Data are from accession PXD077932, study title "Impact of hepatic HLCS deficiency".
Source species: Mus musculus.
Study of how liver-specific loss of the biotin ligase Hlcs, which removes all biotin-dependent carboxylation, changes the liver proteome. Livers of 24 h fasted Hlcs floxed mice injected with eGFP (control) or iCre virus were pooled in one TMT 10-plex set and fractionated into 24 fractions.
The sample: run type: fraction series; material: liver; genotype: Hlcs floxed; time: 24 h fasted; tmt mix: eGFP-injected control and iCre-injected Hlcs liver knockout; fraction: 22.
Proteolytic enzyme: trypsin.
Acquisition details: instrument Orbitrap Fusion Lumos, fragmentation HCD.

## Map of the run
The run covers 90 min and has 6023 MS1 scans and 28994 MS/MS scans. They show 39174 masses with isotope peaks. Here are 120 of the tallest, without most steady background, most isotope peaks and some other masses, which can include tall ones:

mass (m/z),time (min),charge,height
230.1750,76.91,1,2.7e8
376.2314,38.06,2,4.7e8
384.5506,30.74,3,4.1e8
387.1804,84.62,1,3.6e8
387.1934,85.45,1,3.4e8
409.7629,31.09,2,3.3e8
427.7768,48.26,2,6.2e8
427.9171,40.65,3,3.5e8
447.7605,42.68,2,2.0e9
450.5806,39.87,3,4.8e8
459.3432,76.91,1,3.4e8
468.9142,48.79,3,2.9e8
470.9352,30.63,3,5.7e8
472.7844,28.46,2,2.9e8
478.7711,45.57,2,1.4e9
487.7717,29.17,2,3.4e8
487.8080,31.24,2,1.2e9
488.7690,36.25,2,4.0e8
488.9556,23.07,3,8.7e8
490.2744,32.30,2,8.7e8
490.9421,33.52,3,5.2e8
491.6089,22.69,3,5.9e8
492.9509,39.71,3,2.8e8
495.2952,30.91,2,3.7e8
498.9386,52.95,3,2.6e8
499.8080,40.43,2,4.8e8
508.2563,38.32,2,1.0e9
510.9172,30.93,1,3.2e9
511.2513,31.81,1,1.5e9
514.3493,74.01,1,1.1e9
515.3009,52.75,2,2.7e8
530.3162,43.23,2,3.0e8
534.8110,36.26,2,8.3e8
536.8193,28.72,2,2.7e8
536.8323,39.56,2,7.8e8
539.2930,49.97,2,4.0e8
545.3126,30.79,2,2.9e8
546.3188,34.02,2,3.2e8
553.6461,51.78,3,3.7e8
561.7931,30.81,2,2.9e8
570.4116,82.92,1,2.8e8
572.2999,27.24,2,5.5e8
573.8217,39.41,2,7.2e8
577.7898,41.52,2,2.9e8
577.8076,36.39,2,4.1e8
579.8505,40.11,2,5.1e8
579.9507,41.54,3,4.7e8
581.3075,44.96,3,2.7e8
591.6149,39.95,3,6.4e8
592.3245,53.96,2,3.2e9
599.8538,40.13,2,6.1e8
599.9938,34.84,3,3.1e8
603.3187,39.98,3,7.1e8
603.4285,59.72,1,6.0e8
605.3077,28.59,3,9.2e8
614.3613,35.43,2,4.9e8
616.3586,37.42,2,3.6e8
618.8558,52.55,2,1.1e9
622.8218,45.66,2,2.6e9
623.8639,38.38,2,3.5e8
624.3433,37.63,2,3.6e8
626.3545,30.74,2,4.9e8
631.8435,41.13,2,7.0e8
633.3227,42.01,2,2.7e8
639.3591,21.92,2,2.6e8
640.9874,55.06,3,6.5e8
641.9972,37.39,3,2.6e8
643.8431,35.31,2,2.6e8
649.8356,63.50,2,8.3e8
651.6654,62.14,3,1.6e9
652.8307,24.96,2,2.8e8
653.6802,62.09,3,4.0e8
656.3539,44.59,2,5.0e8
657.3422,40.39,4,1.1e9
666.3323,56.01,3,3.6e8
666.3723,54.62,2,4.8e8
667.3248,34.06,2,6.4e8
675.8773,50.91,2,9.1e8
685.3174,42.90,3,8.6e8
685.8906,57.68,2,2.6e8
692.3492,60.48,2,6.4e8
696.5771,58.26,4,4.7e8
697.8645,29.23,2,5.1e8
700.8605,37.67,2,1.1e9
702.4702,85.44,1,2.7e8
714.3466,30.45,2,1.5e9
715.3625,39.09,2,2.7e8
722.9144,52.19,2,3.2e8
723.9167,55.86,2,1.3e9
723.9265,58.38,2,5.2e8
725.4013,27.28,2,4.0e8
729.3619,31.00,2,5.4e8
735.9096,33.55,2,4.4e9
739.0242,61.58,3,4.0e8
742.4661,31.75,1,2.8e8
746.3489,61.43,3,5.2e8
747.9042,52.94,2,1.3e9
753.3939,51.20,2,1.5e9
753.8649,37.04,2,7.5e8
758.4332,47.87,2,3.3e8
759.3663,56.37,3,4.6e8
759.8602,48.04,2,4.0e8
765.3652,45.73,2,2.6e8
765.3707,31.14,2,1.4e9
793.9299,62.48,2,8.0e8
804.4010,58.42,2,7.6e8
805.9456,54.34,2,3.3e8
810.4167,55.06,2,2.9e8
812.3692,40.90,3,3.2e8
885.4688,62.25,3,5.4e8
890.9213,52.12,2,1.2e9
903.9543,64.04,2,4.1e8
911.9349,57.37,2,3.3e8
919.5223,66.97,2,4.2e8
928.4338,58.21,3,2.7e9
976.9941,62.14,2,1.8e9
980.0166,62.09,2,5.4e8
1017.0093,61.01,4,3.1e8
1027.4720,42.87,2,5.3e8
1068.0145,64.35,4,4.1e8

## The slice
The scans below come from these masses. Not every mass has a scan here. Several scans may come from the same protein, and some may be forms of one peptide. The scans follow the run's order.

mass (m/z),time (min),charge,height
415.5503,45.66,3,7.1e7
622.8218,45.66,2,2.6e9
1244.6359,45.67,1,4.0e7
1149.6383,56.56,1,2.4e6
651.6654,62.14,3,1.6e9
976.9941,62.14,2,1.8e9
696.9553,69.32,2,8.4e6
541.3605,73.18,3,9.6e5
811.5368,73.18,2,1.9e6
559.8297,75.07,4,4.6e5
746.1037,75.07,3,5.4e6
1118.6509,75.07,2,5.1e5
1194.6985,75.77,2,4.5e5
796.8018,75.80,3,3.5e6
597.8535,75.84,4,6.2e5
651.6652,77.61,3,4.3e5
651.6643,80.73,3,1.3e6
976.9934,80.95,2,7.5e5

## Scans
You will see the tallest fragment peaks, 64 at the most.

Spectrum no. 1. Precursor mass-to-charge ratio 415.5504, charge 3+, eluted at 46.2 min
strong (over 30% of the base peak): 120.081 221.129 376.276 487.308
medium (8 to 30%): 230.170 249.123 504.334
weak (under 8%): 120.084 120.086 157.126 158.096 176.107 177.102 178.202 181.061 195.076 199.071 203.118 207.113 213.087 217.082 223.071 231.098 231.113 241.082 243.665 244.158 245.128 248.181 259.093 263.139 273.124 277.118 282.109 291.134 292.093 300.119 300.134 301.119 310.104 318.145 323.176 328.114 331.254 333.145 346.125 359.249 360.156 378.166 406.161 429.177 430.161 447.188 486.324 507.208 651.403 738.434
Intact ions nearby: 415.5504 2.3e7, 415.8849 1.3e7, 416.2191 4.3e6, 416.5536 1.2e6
Peak labels: 376.276: y_1+ +K(tmt); 504.334: y_2+ +Q; 651.403: y_3+ +F; 738.434: y_4+ +S; 249.123: b_2+ +TF; 378.166: b_3+ +E; 507.208: b_4+ +E; 359.249: y_1-NH3+; 486.324: y_2-H2O+; 487.308: y_2-NH3+; 244.158: y_2-NH3++; 231.113: b_2-H2O+; 360.156: b_3-H2O+; 221.129: a_2+; 199.071: int(ES-H2O); 217.082: int(ES); 231.098: int(EE-CO); 241.082: int(EE-H2O); 259.093: int(EE); 277.118: int(FE); 328.114: int(EES-H2O); 346.125: int(EES); 406.161: int(FEE); 120.081: F immonium; 230.170: tag ion
First choice: TFEESFQK(tmt) 99%
Protein: Carbamoyl-phosphate synthase [ammonia], mitochondrial (Cps1, Q8C196)

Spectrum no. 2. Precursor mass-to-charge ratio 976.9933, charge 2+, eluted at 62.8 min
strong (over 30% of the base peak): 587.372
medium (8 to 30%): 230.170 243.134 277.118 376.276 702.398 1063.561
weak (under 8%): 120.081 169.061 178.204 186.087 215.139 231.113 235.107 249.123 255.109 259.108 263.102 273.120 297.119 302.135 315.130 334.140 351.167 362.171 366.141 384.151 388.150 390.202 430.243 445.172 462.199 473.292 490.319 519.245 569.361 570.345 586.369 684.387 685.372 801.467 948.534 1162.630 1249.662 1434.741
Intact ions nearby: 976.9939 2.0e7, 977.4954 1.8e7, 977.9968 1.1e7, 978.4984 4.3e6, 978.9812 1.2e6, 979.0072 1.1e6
Peak labels: 376.276: y_1+ +K(tmt); 490.319: y_2+ +N; 587.372: y_3+ +P; 702.398: y_4+ +D; 801.467: y_5+ +V; 948.534: y_6+ +F; 1063.561: y_7+ +D; 1162.630: y_8+ +V; 1249.662: y_9+ +S; 1434.741: y_11+ +GQ; 243.134: b_2+ +IE; 390.202: b_3+ +F; 519.245: b_4+ +E; 473.292: y_2-NH3+; 569.361: y_3-H2O+; 570.345: y_3-NH3+; 684.387: y_4-H2O+; 685.372: y_4-NH3+; 215.139: a_2+; 186.087: int(GQ); 235.107: int(DF-CO); 249.123: int(EF-CO); 255.109: int(GQS-H2O); 259.108: int(EF-H2O); 263.102: int(DF); 273.120: int(GQS); 277.118: int(EF); 297.119: int(EGQ-H2O); 302.135: int(SVD); 315.130: int(EGQ); 334.140: int(FEG); 362.171: int(VDF); 462.199: int(FEGQ); 120.081: F immonium; 230.170: tag ion
First choice: IEFEGQSVDFVDPNK(tmt) 99%
Protein: Carbamoyl-phosphate synthase [ammonia], mitochondrial (Cps1, Q8C196)

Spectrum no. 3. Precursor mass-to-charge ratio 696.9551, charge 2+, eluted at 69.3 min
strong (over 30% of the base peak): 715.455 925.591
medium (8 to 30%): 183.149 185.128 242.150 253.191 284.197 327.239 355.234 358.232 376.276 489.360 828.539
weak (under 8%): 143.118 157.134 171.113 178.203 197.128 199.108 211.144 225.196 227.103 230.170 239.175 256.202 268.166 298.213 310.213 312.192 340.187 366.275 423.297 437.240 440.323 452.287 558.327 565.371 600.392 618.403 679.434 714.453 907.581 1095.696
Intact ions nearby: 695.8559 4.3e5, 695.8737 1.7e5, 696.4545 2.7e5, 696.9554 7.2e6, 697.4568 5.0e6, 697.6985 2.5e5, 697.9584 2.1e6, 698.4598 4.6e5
Peak labels: 376.276: y_1+ +K(tmt); 489.360: y_2+ +I; 618.403: y_3+ +E; 715.455: y_4+ +P; 828.539: y_5+ +L; 925.591: y_6+ +P; 1095.696: y_8+ +GI; 185.128: b_2+ +IA; 298.213: b_3+ +L; 355.234: b_4+ +G; 565.371: b_6+ +IP; 600.392: y_3-H2O+; 907.581: y_6-H2O+; 157.134: a_2+; 327.239: a_4+; 143.118: int(LG-CO); 171.113: int(LG); 183.149: int(IP-CO); 199.108: int(PE-CO); 211.144: int(IP); 227.103: int(PE); 242.150: int(ALG); 268.166: int(GIP); 284.197: int(LGI); 340.187: int(LPE); 437.240: int(PLPE); 230.170: tag ion
First choice: IALGIPLPEIK(tmt) 99%
Protein: Carbamoyl-phosphate synthase [ammonia], mitochondrial (Cps1, Q8C196)

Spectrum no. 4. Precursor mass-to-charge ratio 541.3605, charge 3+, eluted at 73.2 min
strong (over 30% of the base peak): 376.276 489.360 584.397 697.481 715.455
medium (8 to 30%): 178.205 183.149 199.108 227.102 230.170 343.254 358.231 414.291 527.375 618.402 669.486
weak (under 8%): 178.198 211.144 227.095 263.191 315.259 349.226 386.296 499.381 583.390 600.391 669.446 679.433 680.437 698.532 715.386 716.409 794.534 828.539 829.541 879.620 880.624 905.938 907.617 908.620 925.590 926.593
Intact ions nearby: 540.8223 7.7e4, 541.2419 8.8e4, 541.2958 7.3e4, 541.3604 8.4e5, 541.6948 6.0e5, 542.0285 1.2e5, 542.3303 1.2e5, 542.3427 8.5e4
Compared with scan 3, the neutral mass is about 229.16 Da heavier. Recurring here: scan 3's y_1+, y_2+, y_3+, y_4+, y_5+ and y_6+. Shifted by that mass: scan 3's b_2+ to 414.291, b_3+ to 527.375, b_4+ to 584.397, b_6+ to 794.534.
Peak labels: 376.276: y_1+ +K(tmt); 489.360: y_2+ +I; 618.402: y_3+ +E; 715.455: y_4+ +P; 358.231: y_4++; 828.539: y_5+ +L; 925.590: y_6+ +P; 343.254: b_1+ +(tmt)-I; 414.291: b_2+ +A; 527.375: b_3+ +L; 584.397: b_4+ +G; 697.481: b_5+ +I; 794.534: b_6+ +P; 907.617: b_7+ +L; 600.391: y_3-H2O+; 349.226: y_4-H2O++; 315.259: a_1+; 386.296: a_2+; 499.381: a_3+; 669.486: a_5+; 879.620: a_7+; 183.149: int(IP-CO); 199.108: int(PE-CO); 211.144: int(IP); 227.102: int(PE); 230.170: tag ion; 829.541: y_5+ isotope; 880.624: a_7+ isotope
First choice: (tmt)-IALGIPLPEIK(tmt) 99%
Protein: Carbamoyl-phosphate synthase [ammonia], mitochondrial (Cps1, Q8C196)

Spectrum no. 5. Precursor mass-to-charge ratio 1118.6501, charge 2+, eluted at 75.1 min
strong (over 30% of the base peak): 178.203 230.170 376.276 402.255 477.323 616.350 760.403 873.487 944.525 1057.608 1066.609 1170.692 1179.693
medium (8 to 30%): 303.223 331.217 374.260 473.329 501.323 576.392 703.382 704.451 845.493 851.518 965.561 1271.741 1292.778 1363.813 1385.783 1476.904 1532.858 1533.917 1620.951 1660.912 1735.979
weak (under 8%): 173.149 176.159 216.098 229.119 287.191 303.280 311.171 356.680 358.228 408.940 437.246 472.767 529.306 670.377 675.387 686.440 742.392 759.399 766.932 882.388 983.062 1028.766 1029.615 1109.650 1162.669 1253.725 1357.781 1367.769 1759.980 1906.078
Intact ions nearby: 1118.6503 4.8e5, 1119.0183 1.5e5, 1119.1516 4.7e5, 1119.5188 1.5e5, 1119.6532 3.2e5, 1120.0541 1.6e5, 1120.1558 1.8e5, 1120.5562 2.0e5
Peak labels: 376.276: y_1+ +K(tmt); 477.323: y_2+ +T; 576.392: y_3+ +V; 704.451: y_4+ +Q; 851.518: y_5+ +F; 965.561: y_6+ +N; 1066.609: y_7+ +T; 1179.693: y_8+ +L; 1292.778: y_9+ +L; 1363.813: y_10+ +A; 1476.904: y_11+ +I; 1533.917: y_12+ +G; 1620.951: y_13+ +S; 1735.979: y_14+ +D; 1906.078: y_16+ +AV; 331.217: b_1+ +(tmt)-T; 402.255: b_2+ +A; 501.323: b_3+ +V; 616.350: b_4+ +D; 703.382: b_5+ +S; 760.403: b_6+ +G; 873.487: b_7+ +I; 944.525: b_8+ +A; 1057.608: b_9+ +L; 1170.692: b_10+ +L; 1271.741: b_11+ +T; 1385.783: b_12+ +N; 1532.858: b_13+ +F; 1660.912: b_14+ +Q; 1759.980: b_15+ +V; 686.440: y_4-H2O+; 1162.669: y_8-NH3+; 742.392: b_6-H2O+; 1253.725: b_11-H2O+; 1367.769: b_12-H2O+; 303.223: a_1+; 374.260: a_2+; 473.329: a_3+; 675.387: a_5+; 845.493: a_7+; 1029.615: a_9+; 1357.781: a_12+; 1109.650: prec-H2O++; 216.098: int(TN); 230.170: tag ion
First choice: (tmt)-TAVDSGIALLTNFQVTK(tmt) 99%
Protein: Carbamoyl-phosphate synthase [ammonia], mitochondrial (Cps1, Q8C196)

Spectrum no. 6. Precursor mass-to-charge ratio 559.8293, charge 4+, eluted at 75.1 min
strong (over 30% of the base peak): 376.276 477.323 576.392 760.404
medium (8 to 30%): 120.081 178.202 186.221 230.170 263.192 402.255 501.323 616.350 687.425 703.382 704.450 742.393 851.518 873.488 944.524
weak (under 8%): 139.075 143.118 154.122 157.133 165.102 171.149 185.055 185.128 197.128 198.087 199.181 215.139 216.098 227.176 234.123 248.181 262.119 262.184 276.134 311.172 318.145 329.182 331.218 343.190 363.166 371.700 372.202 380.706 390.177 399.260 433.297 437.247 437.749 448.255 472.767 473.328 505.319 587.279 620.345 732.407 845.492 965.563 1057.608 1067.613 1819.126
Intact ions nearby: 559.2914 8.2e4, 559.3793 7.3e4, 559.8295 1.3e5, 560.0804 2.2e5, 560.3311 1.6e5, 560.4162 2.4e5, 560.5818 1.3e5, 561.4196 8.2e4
The same neutral mass as scan 5, at another charge and at about the same time. Recurring here: that scan's b_8+, b_9+, y_1+, y_2+, y_3+, y_4+, y_5+ and y_6+.
Peak labels: 376.276: y_1+ +K(tmt); 477.323: y_2+ +T; 576.392: y_3+ +V; 704.450: y_4+ +Q; 851.518: y_5+ +F; 965.563: y_6+ +N; 331.218: b_1+ +(tmt)-T; 402.255: b_2+ +A; 501.323: b_3+ +V; 616.350: b_4+ +D; 703.382: b_5+ +S; 760.404: b_6+ +G; 873.488: b_7+ +I; 944.524: b_8+ +A; 1057.608: b_9+ +L; 687.425: y_4-NH3+; 742.393: b_6-H2O+; 473.328: a_3+; 732.407: a_6+; 845.492: a_7+; 157.133: int(IA-CO); 185.128: int(IA); 197.128: int(LT-H2O); 198.087: int(TN-H2O); 199.181: int(LL-CO); 215.139: int(LT); 216.098: int(TN); 227.176: int(LL); 234.123: int(NF-CO); 262.119: int(NF); 276.134: int(FQ); 311.172: int(LTN-H2O); 329.182: int(LTN); 363.166: int(TNF); 390.177: int(NFQ); 399.260: int(ALLT); 120.081: F immonium; 230.170: tag ion
First choice: (tmt)-TAVDSGIALLTNFQVTK(tmt) 99%
Protein: Carbamoyl-phosphate synthase [ammonia], mitochondrial (Cps1, Q8C196)

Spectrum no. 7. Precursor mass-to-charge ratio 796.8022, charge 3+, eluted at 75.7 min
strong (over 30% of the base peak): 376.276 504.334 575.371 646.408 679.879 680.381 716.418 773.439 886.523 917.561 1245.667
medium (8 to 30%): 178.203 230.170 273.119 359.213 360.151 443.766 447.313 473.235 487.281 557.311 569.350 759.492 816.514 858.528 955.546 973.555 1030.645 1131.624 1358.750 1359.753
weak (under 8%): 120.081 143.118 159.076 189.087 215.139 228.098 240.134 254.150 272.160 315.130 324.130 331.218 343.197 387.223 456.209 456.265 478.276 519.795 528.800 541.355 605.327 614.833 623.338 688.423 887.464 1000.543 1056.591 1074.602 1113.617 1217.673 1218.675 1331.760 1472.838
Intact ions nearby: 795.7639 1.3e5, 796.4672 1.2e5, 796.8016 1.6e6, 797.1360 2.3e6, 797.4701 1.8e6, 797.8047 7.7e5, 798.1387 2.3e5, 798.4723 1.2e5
Peak labels: 376.276: y_1+ +K(tmt); 447.313: y_2+ +A; 504.334: y_3+ +G; 575.371: y_4+ +A; 646.408: y_5+ +A; 759.492: y_6+ +L; 816.514: y_7+ +G; 917.561: y_8+ +T; 1030.645: y_9+ +I; 359.213: b_1+ +(tmt)-E; 456.265: b_2+ +P; 569.350: b_3+ +L; 716.418: b_4+ +F; 773.439: b_5+ +G; 886.523: b_6+ +I; 973.555: b_7+ +S; 1074.602: b_8+ +T; 1131.624: b_9+ +G; 1245.667: b_10+ +N; 1358.750: b_11+ +I; 955.546: b_7-H2O+; 1056.591: b_8-H2O+; 1113.617: b_9-H2O+; 331.218: a_1+; 541.355: a_3+; 688.423: a_4+; 858.528: a_6+; 1217.673: a_10+; 159.076: int(TG); 189.087: int(ST); 215.139: int(IT); 254.150: int(ITG-H2O); 272.160: int(ITG); 273.119: int(TGN); 343.197: int(TGLA); 360.151: int(STGN); 120.081: F immonium; 230.170: tag ion; 1218.675: a_10+ isotope; 1359.753: b_11+ isotope
First choice: (tmt)-EPLFGISTGNIITGLAAGAK(tmt) 99%
Protein: Carbamoyl-phosphate synthase [ammonia], mitochondrial (Cps1, Q8C196)

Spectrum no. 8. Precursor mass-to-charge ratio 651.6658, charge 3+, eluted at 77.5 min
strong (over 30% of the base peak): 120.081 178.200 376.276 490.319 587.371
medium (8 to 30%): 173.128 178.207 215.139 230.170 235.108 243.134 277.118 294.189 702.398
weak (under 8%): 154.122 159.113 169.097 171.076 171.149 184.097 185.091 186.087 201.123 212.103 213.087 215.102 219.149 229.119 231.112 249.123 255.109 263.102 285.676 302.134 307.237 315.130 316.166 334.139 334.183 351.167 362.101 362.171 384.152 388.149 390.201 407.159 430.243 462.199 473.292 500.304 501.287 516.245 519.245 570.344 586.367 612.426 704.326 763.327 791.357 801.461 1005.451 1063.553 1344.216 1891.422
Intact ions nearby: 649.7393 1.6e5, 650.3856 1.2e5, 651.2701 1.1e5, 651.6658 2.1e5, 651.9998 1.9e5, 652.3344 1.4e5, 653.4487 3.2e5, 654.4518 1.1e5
The same neutral mass as scan 2, in a different charge state, but 15 min later. Recurring here: scan 2's b_3+, b_4+, y_1+, y_2+, y_3+, y_4+, y_5+ and y_7+.
Peak labels: 376.276: y_1+ +K(tmt); 490.319: y_2+ +N; 587.371: y_3+ +P; 294.189: y_3++; 702.398: y_4+ +D; 801.461: y_5+ +V; 1063.553: y_7+ +DF; 243.134: b_2+ +IE; 390.201: b_3+ +F; 519.245: b_4+ +E; 704.326: b_6+ +GQ; 791.357: b_7+ +S; 1005.451: b_9+ +VD; 473.292: y_2-NH3+; 570.344: y_3-NH3+; 285.676: y_3-NH3++; 215.139: a_2+; 185.091: int(DP-CO); 186.087: int(GQ); 212.103: int(PN); 213.087: int(DP); 215.102: int(VD); 235.108: int(DF-CO); 249.123: int(EF-CO); 263.102: int(DF); 277.118: int(EF); 302.134: int(SVD); 315.130: int(EGQ); 334.139: int(FEG); 362.171: int(VDF); 462.199: int(FEGQ); 120.081: F immonium; 230.170: tag ion
First choice: IEFEGQSVDFVDPNK(tmt) 99%
Protein: Carbamoyl-phosphate synthase [ammonia], mitochondrial (Cps1, Q8C196)

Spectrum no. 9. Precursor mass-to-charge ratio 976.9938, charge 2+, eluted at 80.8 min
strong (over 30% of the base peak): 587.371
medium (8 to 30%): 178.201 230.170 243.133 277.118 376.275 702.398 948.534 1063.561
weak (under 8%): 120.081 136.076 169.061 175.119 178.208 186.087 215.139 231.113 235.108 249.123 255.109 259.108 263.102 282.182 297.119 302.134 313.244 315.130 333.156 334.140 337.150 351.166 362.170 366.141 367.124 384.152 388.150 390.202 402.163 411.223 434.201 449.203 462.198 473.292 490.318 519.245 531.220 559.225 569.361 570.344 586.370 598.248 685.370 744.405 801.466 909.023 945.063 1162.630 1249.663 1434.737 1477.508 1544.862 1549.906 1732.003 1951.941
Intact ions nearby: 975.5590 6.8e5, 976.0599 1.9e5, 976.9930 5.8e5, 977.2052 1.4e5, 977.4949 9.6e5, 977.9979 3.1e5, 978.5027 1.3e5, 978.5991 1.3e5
Same precursor as scan 2, but 18 min later. Shared peaks include that scan's y_3+, y_4+, y_5+, y_6+, y_7+, y_8+, y_9+ and y_11+.
Peak labels: 376.275: y_1+ +K(tmt); 490.318: y_2+ +N; 587.371: y_3+ +P; 702.398: y_4+ +D; 801.466: y_5+ +V; 948.534: y_6+ +F; 1063.561: y_7+ +D; 1162.630: y_8+ +V; 1249.663: y_9+ +S; 1434.737: y_11+ +GQ; 243.133: b_2+ +IE; 390.202: b_3+ +F; 519.245: b_4+ +E; 473.292: y_2-NH3+; 569.361: y_3-H2O+; 570.344: y_3-NH3+; 685.370: y_4-NH3+; 215.139: a_2+; 186.087: int(GQ); 235.108: int(DF-CO); 249.123: int(EF-CO); 259.108: int(EF-H2O); 263.102: int(DF); 277.118: int(EF); 297.119: int(EGQ-H2O); 302.134: int(SVD); 315.130: int(EGQ); 334.140: int(FEG); 362.170: int(VDF); 402.163: int(EGQS); 449.203: int(SVDF); 462.198: int(FEGQ); 120.081: F immonium; 230.170: tag ion
First choice: IEFEGQSVDFVDPNK(tmt) 99%
Protein: Carbamoyl-phosphate synthase [ammonia], mitochondrial (Cps1, Q8C196)

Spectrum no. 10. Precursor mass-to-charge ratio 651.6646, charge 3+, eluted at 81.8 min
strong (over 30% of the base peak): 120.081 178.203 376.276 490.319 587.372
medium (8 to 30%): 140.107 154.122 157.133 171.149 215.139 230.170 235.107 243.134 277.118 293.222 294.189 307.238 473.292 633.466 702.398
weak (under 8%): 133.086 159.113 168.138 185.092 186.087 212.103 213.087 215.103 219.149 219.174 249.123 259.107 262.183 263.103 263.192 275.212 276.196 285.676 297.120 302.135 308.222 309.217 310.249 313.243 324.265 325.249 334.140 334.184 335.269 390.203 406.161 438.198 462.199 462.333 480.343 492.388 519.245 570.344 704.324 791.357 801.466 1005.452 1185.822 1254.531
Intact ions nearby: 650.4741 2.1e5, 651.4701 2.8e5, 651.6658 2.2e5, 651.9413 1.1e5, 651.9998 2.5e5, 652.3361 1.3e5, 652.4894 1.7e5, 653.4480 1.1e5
The same neutral mass as scan 2, in a different charge state, but 19 min later. The peaks in common include scan 2's b_2+, b_3+, b_4+, y_1+, y_2+, y_3+, y_4+ and y_5+.
Peak labels: 376.276: y_1+ +K(tmt); 490.319: y_2+ +N; 587.372: y_3+ +P; 294.189: y_3++; 702.398: y_4+ +D; 801.466: y_5+ +V; 243.134: b_2+ +IE; 390.203: b_3+ +F; 519.245: b_4+ +E; 704.324: b_6+ +GQ; 791.357: b_7+ +S; 1005.452: b_9+ +VD; 473.292: y_2-NH3+; 570.344: y_3-NH3+; 285.676: y_3-NH3++; 215.139: a_2+; 185.092: int(DP-CO); 186.087: int(GQ); 212.103: int(PN); 213.087: int(DP); 215.103: int(VD); 235.107: int(DF-CO); 249.123: int(EF-CO); 259.107: int(EF-H2O); 263.103: int(DF); 277.118: int(EF); 302.135: int(SVD); 334.140: int(FEG); 406.161: int(EFE); 462.199: int(FEGQ); 120.081: F immonium; 230.170: tag ion
First choice: IEFEGQSVDFVDPNK(tmt) 99%
Protein: Carbamoyl-phosphate synthase [ammonia], mitochondrial (Cps1, Q8C196)

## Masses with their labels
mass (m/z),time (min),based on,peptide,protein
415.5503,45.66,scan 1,TFEESFQK(tmt),Cps1
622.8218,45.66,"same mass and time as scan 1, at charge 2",TFEESFQK(tmt),Cps1
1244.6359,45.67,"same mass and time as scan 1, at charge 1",TFEESFQK(tmt),Cps1
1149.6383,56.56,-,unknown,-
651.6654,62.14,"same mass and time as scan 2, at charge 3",IEFEGQSVDFVDPNK(tmt),Cps1
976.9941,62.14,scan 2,IEFEGQSVDFVDPNK(tmt),Cps1
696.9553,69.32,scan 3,IALGIPLPEIK(tmt),Cps1
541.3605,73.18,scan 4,(tmt)-IALGIPLPEIK(tmt),Cps1
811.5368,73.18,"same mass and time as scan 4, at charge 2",(tmt)-IALGIPLPEIK(tmt),Cps1
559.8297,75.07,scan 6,(tmt)-TAVDSGIALLTNFQVTK(tmt),Cps1
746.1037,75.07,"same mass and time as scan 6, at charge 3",(tmt)-TAVDSGIALLTNFQVTK(tmt),Cps1
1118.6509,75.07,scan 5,(tmt)-TAVDSGIALLTNFQVTK(tmt),Cps1
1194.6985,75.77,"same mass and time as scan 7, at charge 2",(tmt)-EPLFGISTGNIITGLAAGAK(tmt),Cps1
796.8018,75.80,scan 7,(tmt)-EPLFGISTGNIITGLAAGAK(tmt),Cps1
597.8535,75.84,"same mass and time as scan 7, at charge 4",(tmt)-EPLFGISTGNIITGLAAGAK(tmt),Cps1
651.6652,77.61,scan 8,IEFEGQSVDFVDPNK(tmt),Cps1
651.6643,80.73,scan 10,IEFEGQSVDFVDPNK(tmt),Cps1
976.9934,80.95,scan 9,IEFEGQSVDFVDPNK(tmt),Cps1

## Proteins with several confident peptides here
- Scans 1, 2, 3, 4, 5, 6, 7, 8, 9 and 10: 5 peptides of Carbamoyl-phosphate synthase [ammonia], mitochondrial (Cps1, Q8C196). These scans cover residues 183-197, 288-307, 741-751, 804-811 and 1455-1471 of its 1500 residues.